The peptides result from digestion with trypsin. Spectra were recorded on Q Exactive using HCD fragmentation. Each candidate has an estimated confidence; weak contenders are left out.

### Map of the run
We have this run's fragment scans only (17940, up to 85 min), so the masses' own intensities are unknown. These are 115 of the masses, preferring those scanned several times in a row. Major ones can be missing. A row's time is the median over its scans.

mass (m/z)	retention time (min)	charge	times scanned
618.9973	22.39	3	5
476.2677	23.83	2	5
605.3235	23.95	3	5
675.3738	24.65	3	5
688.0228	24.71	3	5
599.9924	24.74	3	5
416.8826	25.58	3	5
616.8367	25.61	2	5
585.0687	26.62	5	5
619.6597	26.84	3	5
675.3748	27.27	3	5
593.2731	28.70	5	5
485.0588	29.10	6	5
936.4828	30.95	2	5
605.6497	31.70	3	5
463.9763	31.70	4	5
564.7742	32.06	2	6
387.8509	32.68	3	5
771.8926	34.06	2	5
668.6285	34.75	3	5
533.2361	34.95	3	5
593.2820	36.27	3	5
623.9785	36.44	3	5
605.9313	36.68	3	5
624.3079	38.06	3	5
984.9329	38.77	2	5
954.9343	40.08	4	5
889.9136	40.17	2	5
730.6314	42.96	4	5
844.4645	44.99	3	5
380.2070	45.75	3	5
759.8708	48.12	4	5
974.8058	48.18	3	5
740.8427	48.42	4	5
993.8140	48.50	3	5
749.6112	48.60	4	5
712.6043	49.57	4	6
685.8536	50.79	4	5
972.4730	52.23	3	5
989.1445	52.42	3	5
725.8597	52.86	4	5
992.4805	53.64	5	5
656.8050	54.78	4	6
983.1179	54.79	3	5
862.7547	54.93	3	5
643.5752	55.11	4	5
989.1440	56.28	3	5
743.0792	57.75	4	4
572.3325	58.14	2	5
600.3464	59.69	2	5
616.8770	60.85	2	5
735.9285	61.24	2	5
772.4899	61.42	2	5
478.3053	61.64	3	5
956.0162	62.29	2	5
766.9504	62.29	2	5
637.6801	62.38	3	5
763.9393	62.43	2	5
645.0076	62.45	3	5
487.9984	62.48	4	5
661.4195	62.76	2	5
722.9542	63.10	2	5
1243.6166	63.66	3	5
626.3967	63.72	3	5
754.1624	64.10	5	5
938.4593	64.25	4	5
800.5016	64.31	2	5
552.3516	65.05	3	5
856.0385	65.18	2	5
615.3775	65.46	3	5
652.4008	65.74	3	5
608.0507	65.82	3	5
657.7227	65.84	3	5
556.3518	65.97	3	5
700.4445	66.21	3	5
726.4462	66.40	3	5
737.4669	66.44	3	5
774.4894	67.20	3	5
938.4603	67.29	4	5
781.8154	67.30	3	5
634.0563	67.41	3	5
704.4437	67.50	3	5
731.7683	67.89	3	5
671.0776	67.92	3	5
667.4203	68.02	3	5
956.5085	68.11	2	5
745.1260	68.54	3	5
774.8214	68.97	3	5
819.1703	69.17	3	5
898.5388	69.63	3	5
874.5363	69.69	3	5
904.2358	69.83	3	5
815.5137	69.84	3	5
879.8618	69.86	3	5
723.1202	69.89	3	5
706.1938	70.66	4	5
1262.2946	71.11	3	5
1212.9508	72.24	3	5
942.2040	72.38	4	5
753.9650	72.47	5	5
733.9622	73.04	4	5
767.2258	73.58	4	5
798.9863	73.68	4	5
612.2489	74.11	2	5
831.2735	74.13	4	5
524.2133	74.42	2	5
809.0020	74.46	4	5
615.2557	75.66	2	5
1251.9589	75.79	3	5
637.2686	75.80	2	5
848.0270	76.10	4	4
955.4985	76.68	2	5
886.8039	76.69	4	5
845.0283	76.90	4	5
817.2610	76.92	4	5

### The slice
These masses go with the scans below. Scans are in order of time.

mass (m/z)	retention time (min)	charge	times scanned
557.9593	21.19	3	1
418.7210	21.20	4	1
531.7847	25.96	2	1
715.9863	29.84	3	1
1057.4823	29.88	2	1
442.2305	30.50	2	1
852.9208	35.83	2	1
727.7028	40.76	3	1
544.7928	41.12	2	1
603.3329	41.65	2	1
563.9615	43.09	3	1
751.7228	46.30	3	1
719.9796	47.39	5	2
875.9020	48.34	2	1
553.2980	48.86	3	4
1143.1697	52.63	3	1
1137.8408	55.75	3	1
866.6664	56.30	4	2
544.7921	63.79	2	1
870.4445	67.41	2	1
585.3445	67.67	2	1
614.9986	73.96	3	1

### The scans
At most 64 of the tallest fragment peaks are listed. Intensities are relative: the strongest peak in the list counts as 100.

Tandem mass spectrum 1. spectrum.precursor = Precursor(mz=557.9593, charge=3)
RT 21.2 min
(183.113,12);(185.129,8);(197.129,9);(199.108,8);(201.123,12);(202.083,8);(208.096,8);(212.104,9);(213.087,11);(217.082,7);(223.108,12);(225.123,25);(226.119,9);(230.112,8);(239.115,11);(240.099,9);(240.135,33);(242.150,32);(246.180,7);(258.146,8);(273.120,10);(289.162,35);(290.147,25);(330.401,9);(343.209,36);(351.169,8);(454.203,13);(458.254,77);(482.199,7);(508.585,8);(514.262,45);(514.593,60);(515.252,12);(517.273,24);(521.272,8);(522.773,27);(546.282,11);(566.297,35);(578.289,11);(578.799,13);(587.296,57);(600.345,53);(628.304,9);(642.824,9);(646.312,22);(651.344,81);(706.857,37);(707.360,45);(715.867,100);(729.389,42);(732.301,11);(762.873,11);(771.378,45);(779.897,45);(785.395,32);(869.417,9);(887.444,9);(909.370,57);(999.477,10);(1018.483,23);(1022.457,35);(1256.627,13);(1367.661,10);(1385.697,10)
Peak labels: 715.867 is y11++; 651.344 is y10++; 458.254 is y7++; 587.296 is y9++; 771.378 is y12-NH3++; 707.360 is y11-NH3++; 779.897 is y12++; 514.262 is y8-NH3++; 706.857 is y11-H2O++; 240.135 is int. EK-H2O; 785.395 is y6-NH3; 242.150 is b2; 522.773 is y8++; 225.123 is b2-NH3; 290.147 is y2; 517.273 is y4; 646.312 is y5; 578.289 is y9-H2O++; 273.120 is y2-NH3; 642.824 is y10-NH3++; 628.304 is y5-H2O; 258.146 is int. EK
Interpretation: LQEKEELRELNDR (confidence 99%)

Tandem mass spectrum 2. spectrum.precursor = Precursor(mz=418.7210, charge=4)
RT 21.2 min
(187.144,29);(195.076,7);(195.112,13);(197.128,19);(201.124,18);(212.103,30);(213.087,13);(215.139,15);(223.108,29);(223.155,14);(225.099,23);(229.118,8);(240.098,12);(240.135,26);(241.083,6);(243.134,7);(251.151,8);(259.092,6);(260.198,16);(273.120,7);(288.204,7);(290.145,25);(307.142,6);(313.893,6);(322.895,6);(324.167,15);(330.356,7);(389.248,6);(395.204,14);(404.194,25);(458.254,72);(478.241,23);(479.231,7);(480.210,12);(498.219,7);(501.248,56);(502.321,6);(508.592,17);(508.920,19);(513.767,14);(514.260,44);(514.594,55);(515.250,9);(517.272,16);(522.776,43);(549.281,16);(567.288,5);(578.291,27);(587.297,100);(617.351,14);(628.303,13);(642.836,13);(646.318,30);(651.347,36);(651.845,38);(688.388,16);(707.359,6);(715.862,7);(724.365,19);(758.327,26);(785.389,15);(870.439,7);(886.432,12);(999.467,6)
The same neutral mass as scan 1, in a different charge state and at about the same time. Recurring here: that scan's y2, y4, y5, y7++, y8++, y9++, y10++ and y11++.
Peak labels: 587.297 is y9++; 458.254 is y7++; 514.260 is y8-NH3++; 522.776 is y8++; 651.845 is y10++ isotope; 651.347 is y10++; 646.318 is y5; 578.291 is y9-H2O++; 404.194 is y3; 290.145 is y2; 517.272 is y4; 215.139 is int. EL-CO; 785.389 is y6-NH3; 513.767 is y8-H2O++; 628.303 is y5-H2O; 642.836 is y10-NH3++; 715.862 is y11++; 243.134 is int. EL; 273.120 is y2-NH3; 241.083 is int. EE-H2O; 707.359 is y11-NH3++; 259.092 is int. EE
Interpretation: LQEKEELRELNDR (confidence 99%)

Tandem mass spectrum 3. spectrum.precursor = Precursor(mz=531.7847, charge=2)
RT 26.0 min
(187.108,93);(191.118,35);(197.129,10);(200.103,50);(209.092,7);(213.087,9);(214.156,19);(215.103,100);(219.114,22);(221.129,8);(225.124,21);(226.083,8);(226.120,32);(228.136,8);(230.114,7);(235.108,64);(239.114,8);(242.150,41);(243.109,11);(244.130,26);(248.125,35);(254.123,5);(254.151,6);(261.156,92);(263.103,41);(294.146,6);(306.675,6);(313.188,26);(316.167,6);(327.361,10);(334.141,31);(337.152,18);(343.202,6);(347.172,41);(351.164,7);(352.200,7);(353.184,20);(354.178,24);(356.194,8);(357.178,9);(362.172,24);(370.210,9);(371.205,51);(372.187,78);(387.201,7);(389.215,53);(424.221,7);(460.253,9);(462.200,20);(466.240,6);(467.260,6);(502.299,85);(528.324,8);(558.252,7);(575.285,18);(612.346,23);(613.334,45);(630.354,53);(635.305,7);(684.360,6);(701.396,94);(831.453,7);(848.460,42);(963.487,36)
Peak labels: 215.103 is b2; 701.396 is y6; 187.108 is a2; 261.156 is y2; 502.299 is y4; 372.187 is y3-NH3; 235.108 is int. DF-CO; 389.215 is y3; 630.354 is y5; 371.205 is y3-H2O; 200.103 is int. AQ; 613.334 is y5-NH3; 848.460 is y7; 242.150 is int. QL; 263.103 is int. DF; 347.172 is int. FAQ; 963.487 is y8; 191.118 is int. FA-CO; 334.141 is int. DFA; 313.188 is int. AQL; 244.130 is y2-NH3; 362.172 is b3; 219.114 is int. FA; 462.200 is int. DFAQ; 214.156 is int. QL-CO; 243.109 is int. QN; 370.210 is int. QLQ; 460.253 is int. FAQL; 356.194 is int. LQN
Interpretation: VDFAQLQNK (confidence 99%)

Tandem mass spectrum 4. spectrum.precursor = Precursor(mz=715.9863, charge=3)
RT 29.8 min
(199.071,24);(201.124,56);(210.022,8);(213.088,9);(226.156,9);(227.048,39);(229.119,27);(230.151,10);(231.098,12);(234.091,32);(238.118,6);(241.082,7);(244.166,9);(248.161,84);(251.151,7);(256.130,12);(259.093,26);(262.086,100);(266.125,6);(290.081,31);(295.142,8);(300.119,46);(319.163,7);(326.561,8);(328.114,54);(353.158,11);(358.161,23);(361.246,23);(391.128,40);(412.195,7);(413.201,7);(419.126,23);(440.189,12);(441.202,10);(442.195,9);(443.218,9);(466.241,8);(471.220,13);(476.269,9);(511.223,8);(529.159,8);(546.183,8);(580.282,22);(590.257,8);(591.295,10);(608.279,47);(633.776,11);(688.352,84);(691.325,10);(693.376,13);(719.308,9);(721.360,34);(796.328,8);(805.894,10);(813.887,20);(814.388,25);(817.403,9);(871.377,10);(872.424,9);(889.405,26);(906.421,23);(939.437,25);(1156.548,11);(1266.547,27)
Peak labels: 262.086 is b2; 248.161 is y2; 688.352 is y6; 328.114 is int. PDD; 391.128 is b3; 234.091 is a2; 889.405 is y7-NH3; 814.388 is y15++ isotope; 906.421 is y7; 361.246 is y3; 419.126 is int. C(cam)EE; 813.887 is y15++; 471.220 is int. PASSGA; 256.130 is int. PAS; 353.158 is int. SGAH; 591.295 is y5; 230.151 is y2-H2O; 441.202 is int. PDDI; 476.269 is y4; 546.183 is int. W(diox)PDD; 238.118 is int. PAS-H2O; 266.125 is int. GAH
Interpretation: TC(cam)EEPASSGAHIW(diox)PDDITK (confidence 90%)

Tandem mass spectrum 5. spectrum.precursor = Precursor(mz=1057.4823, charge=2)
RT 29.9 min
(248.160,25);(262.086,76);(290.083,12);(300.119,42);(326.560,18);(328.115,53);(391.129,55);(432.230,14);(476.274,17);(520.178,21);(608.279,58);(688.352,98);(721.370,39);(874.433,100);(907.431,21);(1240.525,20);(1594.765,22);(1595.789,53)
Relative to scan 4, this peptide measures about 31.99 Da lighter. The peaks in common include that scan's b2, b3, y2, y4 and y6. Shifted by that mass: scan 4's y7 to 874.433.
Peak labels: 874.433 is y7; 688.352 is y6; 262.086 is b2; 391.129 is b3; 328.115 is int. PDD; 248.160 is y2; 520.178 is b4; 1240.525 is b12; 476.274 is y4; 290.083 is int. C(cam)E
Interpretation: TC(cam)EEPASSGAHIWPDDITK (confidence 90%)

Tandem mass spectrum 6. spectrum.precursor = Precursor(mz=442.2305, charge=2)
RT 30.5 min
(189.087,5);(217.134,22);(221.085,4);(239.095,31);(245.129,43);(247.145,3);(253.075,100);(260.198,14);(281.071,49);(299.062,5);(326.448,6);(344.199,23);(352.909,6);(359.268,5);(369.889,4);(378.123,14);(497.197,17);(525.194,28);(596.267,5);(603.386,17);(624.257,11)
Peak labels: 253.075 is a2; 281.071 is b2; 245.129 is int. PF; 525.194 is b4; 344.199 is int. PFV; 217.134 is int. PF-CO; 497.197 is a4; 603.386 is y5; 378.123 is b3; 260.198 is y2; 624.257 is b5; 596.267 is a5; 359.268 is y3; 247.145 is int. FV
Interpretation: C(pyrocam)HPFVLK (confidence 55%)

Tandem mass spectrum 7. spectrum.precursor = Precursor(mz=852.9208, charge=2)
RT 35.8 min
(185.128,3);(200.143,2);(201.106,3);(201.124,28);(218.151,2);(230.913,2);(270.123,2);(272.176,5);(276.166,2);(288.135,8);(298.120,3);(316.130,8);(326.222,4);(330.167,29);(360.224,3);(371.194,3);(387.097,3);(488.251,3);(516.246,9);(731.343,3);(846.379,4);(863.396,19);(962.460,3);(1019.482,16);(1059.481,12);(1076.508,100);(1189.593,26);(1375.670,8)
Peak labels: 1076.508 is b9; 1189.593 is y10; 1019.482 is b8; 1059.481 is b9-NH3; 516.246 is b4; 488.251 is a4
Interpretation: C(cam)LELVEQFGPDELR (confidence 25%)

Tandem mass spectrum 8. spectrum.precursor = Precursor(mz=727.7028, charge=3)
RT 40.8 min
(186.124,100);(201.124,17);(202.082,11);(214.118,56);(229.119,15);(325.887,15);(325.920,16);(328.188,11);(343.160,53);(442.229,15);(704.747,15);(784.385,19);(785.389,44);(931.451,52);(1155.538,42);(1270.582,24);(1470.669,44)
Peak labels: 186.124 is a2; 214.118 is b2; 343.160 is b3; 931.451 is y7; 785.389 is y13++; 1470.669 is y12; 1155.538 is y9; 1270.582 is y10; 784.385 is y6; 201.124 is int. SI; 442.229 is b4; 229.119 is int. VE; 328.188 is int. VEV
Interpretation: NVEVVAVSIDSHFTHNAWR (confidence 99%)

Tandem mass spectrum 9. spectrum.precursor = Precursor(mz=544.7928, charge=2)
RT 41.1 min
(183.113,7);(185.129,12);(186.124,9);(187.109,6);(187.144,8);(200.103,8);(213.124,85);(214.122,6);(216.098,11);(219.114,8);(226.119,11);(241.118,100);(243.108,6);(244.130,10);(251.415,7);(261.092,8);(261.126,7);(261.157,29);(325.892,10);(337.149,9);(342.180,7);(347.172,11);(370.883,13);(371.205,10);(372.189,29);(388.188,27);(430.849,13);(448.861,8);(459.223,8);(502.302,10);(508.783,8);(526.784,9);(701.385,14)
Relative to scan 3, the neutral mass is about 26.02 Da heavier. The peaks in common include scan 3's y2, y4 and y6. Moved by the same mass: that scan's b2 to 241.118, b3 to 388.188.
Peak labels: 241.118 is b2; 213.124 is a2; 261.157 is y2; 372.189 is y3-NH3; 388.188 is b3; 701.385 is y6; 347.172 is int. FAQ; 502.302 is y4; 244.130 is y2-NH3; 371.205 is y3-H2O; 219.114 is int. FA; 459.223 is b4; 200.103 is int. AQ; 243.108 is int. QN
Interpretation: (+26)-VDFAQLQNK (confidence 90%)

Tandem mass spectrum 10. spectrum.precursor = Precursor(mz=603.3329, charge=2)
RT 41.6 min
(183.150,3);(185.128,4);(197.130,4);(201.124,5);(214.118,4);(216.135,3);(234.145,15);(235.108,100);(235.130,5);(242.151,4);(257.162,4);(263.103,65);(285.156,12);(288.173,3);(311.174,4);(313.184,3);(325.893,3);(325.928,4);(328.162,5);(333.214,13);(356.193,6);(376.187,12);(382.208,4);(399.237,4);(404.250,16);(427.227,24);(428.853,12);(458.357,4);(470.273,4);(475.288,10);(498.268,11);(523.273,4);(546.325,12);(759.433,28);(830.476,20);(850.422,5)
Peak labels: 235.108 is a2; 263.103 is b2; 759.433 is y9; 830.476 is y10; 404.250 is y4; 234.145 is y2; 333.214 is y3; 285.156 is int. AGGV; 546.325 is y6; 376.187 is b3; 475.288 is y5; 185.128 is int. LA; 242.151 is int. LAG; 214.118 is int. GGV; 216.135 is y2-H2O
Interpretation: DFLAGGVAAAVSK (confidence 99%)

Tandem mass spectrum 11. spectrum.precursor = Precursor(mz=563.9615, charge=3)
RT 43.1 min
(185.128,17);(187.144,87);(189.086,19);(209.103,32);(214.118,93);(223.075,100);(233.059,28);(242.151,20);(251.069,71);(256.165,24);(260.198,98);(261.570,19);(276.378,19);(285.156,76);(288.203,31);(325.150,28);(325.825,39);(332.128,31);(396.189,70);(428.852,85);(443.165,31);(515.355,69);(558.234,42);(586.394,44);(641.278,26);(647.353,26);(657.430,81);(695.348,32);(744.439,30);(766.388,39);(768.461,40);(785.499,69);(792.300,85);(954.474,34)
Peak labels: 223.075 is a2; 260.198 is y2; 214.118 is int. AAA; 187.144 is y3++; 792.300 is b7; 657.430 is y7; 285.156 is int. AAAA; 251.069 is b2; 785.499 is y8; 515.355 is y5; 586.394 is y6; 558.234 is b5; 768.461 is y8-NH3; 209.103 is int. AH; 332.128 is b3-H2O; 233.059 is b2-H2O; 256.165 is int. AAL; 242.151 is int. LQ; 185.128 is int. AL
Interpretation: M(diox)SVAHM(ox)SLQAAAALLK (confidence 90%)

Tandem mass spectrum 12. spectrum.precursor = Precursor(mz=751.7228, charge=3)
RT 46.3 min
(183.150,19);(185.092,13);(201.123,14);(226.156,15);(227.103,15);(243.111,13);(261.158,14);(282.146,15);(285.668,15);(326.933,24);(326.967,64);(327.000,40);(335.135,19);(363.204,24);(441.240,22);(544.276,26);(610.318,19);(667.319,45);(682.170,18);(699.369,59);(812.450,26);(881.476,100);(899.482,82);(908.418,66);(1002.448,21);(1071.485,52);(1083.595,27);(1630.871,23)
Peak labels: 881.476 is b9-H2O; 899.482 is b9; 908.418 is y8; 699.369 is b7; 1071.485 is y9; 1083.595 is b11; 812.450 is b8; 441.240 is b9-H2O++; 610.318 is b6-H2O; 335.135 is int. YGN; 261.158 is y2; 201.123 is int. LS
Interpretation: (+26)-KGDTLSAISLAVYGNANQYNK (confidence 40%)

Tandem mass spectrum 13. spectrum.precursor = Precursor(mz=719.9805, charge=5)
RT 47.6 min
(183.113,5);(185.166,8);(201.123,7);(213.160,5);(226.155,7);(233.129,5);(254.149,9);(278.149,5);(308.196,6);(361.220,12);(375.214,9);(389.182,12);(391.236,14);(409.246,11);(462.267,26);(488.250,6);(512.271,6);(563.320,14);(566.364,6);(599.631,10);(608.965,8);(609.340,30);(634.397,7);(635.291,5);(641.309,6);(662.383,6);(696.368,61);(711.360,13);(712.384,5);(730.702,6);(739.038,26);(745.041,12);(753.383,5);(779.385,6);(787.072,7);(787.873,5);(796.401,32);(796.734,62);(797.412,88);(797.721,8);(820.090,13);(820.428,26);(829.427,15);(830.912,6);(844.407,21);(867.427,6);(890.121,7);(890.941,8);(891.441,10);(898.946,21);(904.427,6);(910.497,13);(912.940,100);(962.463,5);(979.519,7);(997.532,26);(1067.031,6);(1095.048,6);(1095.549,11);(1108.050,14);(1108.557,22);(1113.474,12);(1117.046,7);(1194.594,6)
Peak labels: 797.412 is y7; 796.734 is b21+++ isotope; 696.368 is y6; 796.401 is b21+++; 609.340 is y5; 462.267 is y4; 997.532 is y9; 1108.557 is b19-H2O++ isotope; 844.407 is b14++; 563.320 is int. PPLTPG; 1108.050 is b19-H2O++; 910.497 is y8; 711.360 is b18+++; 361.220 is y3; 745.041 is b19+++; 409.246 is int. PPLT; 254.149 is int. PGV; 375.214 is b3; 185.166 is int. VL-CO; 979.519 is y9-H2O; 1117.046 is b19++; 201.123 is int. LS; 641.309 is b16+++; 512.271 is b4; 867.427 is b7; 308.196 is int. PPL; 213.160 is int. VL; 183.113 is int. LS-H2O
Interpretation: AFRHPEEM(ox)DRPHAPHPPLTPGVLSLTSFTSVR (confidence 70%) / AFRHPEEMDRPHAPH(ox)PPLTPGVLSLTSFTSVR (confidence 5%)
Same sequence; the site is what is uncertain.

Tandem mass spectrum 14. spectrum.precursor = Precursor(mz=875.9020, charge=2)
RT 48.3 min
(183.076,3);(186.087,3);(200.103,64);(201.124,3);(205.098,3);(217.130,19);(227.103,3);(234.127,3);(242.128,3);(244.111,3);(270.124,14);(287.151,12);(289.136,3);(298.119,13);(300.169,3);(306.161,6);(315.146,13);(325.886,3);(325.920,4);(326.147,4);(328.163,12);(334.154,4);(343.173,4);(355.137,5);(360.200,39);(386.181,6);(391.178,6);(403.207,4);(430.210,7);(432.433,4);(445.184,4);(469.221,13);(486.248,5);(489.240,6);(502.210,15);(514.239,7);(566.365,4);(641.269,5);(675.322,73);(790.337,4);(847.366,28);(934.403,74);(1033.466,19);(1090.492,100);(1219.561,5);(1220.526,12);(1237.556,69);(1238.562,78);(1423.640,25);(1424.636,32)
Peak labels: 1090.492 is y10; 1238.562 is y11 isotope; 934.403 is y8; 675.322 is y5; 1237.556 is y11; 200.103 is b3; 360.200 is y3; 1424.636 is y12 isotope; 847.366 is y7; 1423.640 is y12; 1033.466 is y9; 315.146 is int. QW; 328.163 is b4; 1220.526 is y11-NH3; 287.151 is int. QW-CO; 514.239 is b5; 386.181 is int. AQW; 489.240 is y4; 391.178 is int. WFG; 306.161 is int. WF-CO; 1219.561 is y11-H2O; 486.248 is a5; 790.337 is y6; 343.173 is y3-NH3; 334.154 is int. WF; 186.087 is int. GQ; 300.169 is a4; 205.098 is int. FG
Interpretation: GAAQWFGVSGDWEGQR (confidence 99%)

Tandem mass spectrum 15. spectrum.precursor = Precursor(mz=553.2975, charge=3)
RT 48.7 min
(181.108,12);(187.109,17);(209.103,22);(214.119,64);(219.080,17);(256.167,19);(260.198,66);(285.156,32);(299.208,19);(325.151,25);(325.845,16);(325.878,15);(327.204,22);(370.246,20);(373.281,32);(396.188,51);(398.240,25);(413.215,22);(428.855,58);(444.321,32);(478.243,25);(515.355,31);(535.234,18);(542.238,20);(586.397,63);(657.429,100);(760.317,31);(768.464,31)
Relative to scan 11, the neutral mass is about 31.99 Da lighter. Shared peaks include scan 11's y2, y5, y6 and y7. Moved by the same mass: scan 11's b2 to 219.080, b7 to 760.317.
Peak labels: 657.429 is y7; 260.198 is y2; 214.119 is int. AAA; 586.397 is y6; 285.156 is int. AAAA; 444.321 is y4; 373.281 is y3; 515.355 is y5; 760.317 is b7; 768.464 is y8-NH3; 209.103 is int. AH; 327.204 is int. AAAL; 256.167 is int. AAL; 187.109 is int. SV; 219.080 is b2; 181.108 is int. AH-CO
Interpretation: MSVAHM(ox)SLQAAAALLK (confidence 50%) / M(ox)SVAHMSLQAAAALLK (confidence 45%)
Same sequence; the site is what is uncertain.

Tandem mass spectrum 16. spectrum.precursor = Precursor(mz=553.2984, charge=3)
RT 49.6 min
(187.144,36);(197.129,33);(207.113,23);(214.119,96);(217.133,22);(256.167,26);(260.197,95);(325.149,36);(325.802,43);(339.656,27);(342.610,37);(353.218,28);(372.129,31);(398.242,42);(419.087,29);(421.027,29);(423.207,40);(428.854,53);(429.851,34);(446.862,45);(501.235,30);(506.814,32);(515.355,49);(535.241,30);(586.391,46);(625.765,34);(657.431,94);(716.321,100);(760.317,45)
Relative to scan 11, this peptide measures about 31.99 Da lighter. Recurring here: scan 11's y2, y3++, y5, y6 and y7. Shifted by that mass: that scan's b7 to 760.317.
Peak labels: 214.119 is int. AAA; 260.197 is y2; 657.431 is y7; 515.355 is y5; 586.391 is y6; 760.317 is b7; 187.144 is y3++; 501.235 is b9++; 256.167 is int. AAL
Interpretation: MSVAHM(ox)SLQAAAALLK (confidence 60%) / M(ox)SVAHMSLQAAAALLK (confidence 30%)
Same sequence; the site is what is uncertain.

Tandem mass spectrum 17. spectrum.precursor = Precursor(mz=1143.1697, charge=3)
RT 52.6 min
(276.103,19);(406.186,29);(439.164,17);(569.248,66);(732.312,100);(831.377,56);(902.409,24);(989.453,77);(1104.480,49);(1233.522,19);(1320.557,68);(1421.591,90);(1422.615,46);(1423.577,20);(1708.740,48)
Peak labels: 732.312 is y5; 1421.591 is y12; 989.453 is y8; 1320.557 is y11; 569.248 is y4; 831.377 is y6; 1104.480 is y9; 1708.740 is y15; 406.186 is y3; 902.409 is y7; 1233.522 is y10; 439.164 is int. YM(ox)Q
Interpretation: ATFTADTSSNTAYM(ox)QLSSLTSEDSAVYYC(cam)AR (confidence 90%)

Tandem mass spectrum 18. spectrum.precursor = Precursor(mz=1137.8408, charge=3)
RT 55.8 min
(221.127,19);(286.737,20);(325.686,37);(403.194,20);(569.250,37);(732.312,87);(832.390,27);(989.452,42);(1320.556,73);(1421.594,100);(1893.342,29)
Against scan 17, the neutral mass is about 15.99 Da lighter. Recurring here: scan 17's y4, y5, y8, y11 and y12.
Peak labels: 1421.594 is y12; 732.312 is y5; 1320.556 is y11; 989.452 is y8; 569.250 is y4; 403.194 is b4-H2O
Interpretation: ATFTADTSSNTAYMQLSSLTSEDSAVYYC(cam)AR (confidence 60%)

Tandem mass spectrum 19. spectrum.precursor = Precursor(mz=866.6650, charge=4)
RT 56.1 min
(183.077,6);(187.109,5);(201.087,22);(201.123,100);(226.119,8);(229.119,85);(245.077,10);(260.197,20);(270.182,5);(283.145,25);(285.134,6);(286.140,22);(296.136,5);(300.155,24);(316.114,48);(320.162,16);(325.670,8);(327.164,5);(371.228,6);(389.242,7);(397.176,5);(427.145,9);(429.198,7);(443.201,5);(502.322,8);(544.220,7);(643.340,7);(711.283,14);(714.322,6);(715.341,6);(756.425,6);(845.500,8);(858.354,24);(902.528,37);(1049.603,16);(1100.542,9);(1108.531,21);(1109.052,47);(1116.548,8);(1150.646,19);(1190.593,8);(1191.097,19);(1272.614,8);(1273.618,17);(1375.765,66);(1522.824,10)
Peak labels: 201.123 is a2; 229.119 is b2; 316.114 is int. AED; 902.528 is y9; 300.155 is b3; 201.087 is int. EA; 260.197 is y2; 1150.646 is y11; 1049.603 is y10; 245.077 is int. ED; 845.500 is y8; 502.322 is y4; 429.198 is b4; 544.220 is b5; 389.242 is y3; 183.077 is int. EA-H2O; 371.228 is y3-H2O; 443.201 is int. QQW
Interpretation: VEAEDAATYYC(cam)QQWSNNPWTFGGGTKLEIK (confidence 90%)

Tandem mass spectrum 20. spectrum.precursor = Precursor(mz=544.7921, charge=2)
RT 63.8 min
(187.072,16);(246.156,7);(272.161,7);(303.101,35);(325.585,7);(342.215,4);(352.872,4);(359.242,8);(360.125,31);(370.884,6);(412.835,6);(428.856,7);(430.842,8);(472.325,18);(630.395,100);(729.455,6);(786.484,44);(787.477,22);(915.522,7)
Peak labels: 630.395 is y6; 786.484 is y8; 303.101 is b2; 360.125 is b3; 472.325 is y4; 187.072 is int. EG; 359.242 is y3; 915.522 is y9; 246.156 is y2; 272.161 is int. SAL; 729.455 is y7; 342.215 is y3-NH3
Interpretation: (ac)-MEGVSALLAR (confidence 99%)

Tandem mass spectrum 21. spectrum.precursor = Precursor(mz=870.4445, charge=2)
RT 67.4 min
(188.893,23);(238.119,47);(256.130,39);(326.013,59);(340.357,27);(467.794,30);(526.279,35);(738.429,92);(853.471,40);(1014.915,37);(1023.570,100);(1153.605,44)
Peak labels: 1023.570 is y9; 738.429 is y6; 238.119 is int. PSA-H2O; 853.471 is y7; 256.130 is int. PSA; 526.279 is y4
Interpretation: FNPSAAEGLDLVFGFR (confidence 90%)

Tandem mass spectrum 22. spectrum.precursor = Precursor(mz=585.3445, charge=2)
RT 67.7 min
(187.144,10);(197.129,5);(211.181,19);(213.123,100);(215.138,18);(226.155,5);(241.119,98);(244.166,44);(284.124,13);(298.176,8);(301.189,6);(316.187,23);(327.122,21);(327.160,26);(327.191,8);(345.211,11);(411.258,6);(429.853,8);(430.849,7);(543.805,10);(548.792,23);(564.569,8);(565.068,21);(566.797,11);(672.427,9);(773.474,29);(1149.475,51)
Peak labels: -
Interpretation: not identified

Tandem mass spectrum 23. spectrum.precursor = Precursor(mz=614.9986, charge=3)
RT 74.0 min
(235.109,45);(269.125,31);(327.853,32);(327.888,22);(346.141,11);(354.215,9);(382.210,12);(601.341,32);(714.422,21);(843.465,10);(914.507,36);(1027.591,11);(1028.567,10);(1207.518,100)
Peak labels: 235.109 is a2; 914.507 is y8; 601.341 is y5; 269.125 is int. PGN; 714.422 is y6; 382.210 is int. PGNI; 1027.591 is y9; 346.141 is b3-H2O; 843.465 is y7
Interpretation: DFTAPGNIIAEIAQLNR (confidence 90%)

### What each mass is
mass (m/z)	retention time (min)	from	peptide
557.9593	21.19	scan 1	LQEKEELRELNDR
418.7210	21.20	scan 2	LQEKEELRELNDR
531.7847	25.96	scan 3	VDFAQLQNK
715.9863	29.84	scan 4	TC(cam)EEPASSGAHIW(diox)PDDITK
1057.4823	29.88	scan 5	TC(cam)EEPASSGAHIWPDDITK
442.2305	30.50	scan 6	C(pyrocam)HPFVLK (uncertain)
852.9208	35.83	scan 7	C(cam)LELVEQFGPDELR (only a guess)
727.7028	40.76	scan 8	NVEVVAVSIDSHFTHNAWR
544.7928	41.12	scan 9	(+26)-VDFAQLQNK
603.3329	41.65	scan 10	DFLAGGVAAAVSK
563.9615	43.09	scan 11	M(diox)SVAHM(ox)SLQAAAALLK
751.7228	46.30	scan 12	(+26)-KGDTLSAISLAVYGNANQYNK (only a guess)
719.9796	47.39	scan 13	AFRHPEEM(ox)DRPHAPHPPLTPGVLSLTSFTSVR (uncertain)
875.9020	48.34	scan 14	GAAQWFGVSGDWEGQR
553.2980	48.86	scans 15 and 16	MSVAHM(ox)SLQAAAALLK (site uncertain)
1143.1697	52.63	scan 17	ATFTADTSSNTAYM(ox)QLSSLTSEDSAVYYC(cam)AR
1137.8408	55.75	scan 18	ATFTADTSSNTAYMQLSSLTSEDSAVYYC(cam)AR (uncertain)
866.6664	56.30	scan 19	VEAEDAATYYC(cam)QQWSNNPWTFGGGTKLEIK
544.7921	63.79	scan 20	(ac)-MEGVSALLAR
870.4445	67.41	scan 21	FNPSAAEGLDLVFGFR
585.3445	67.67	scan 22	unknown
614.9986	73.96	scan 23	DFTAPGNIIAEIAQLNR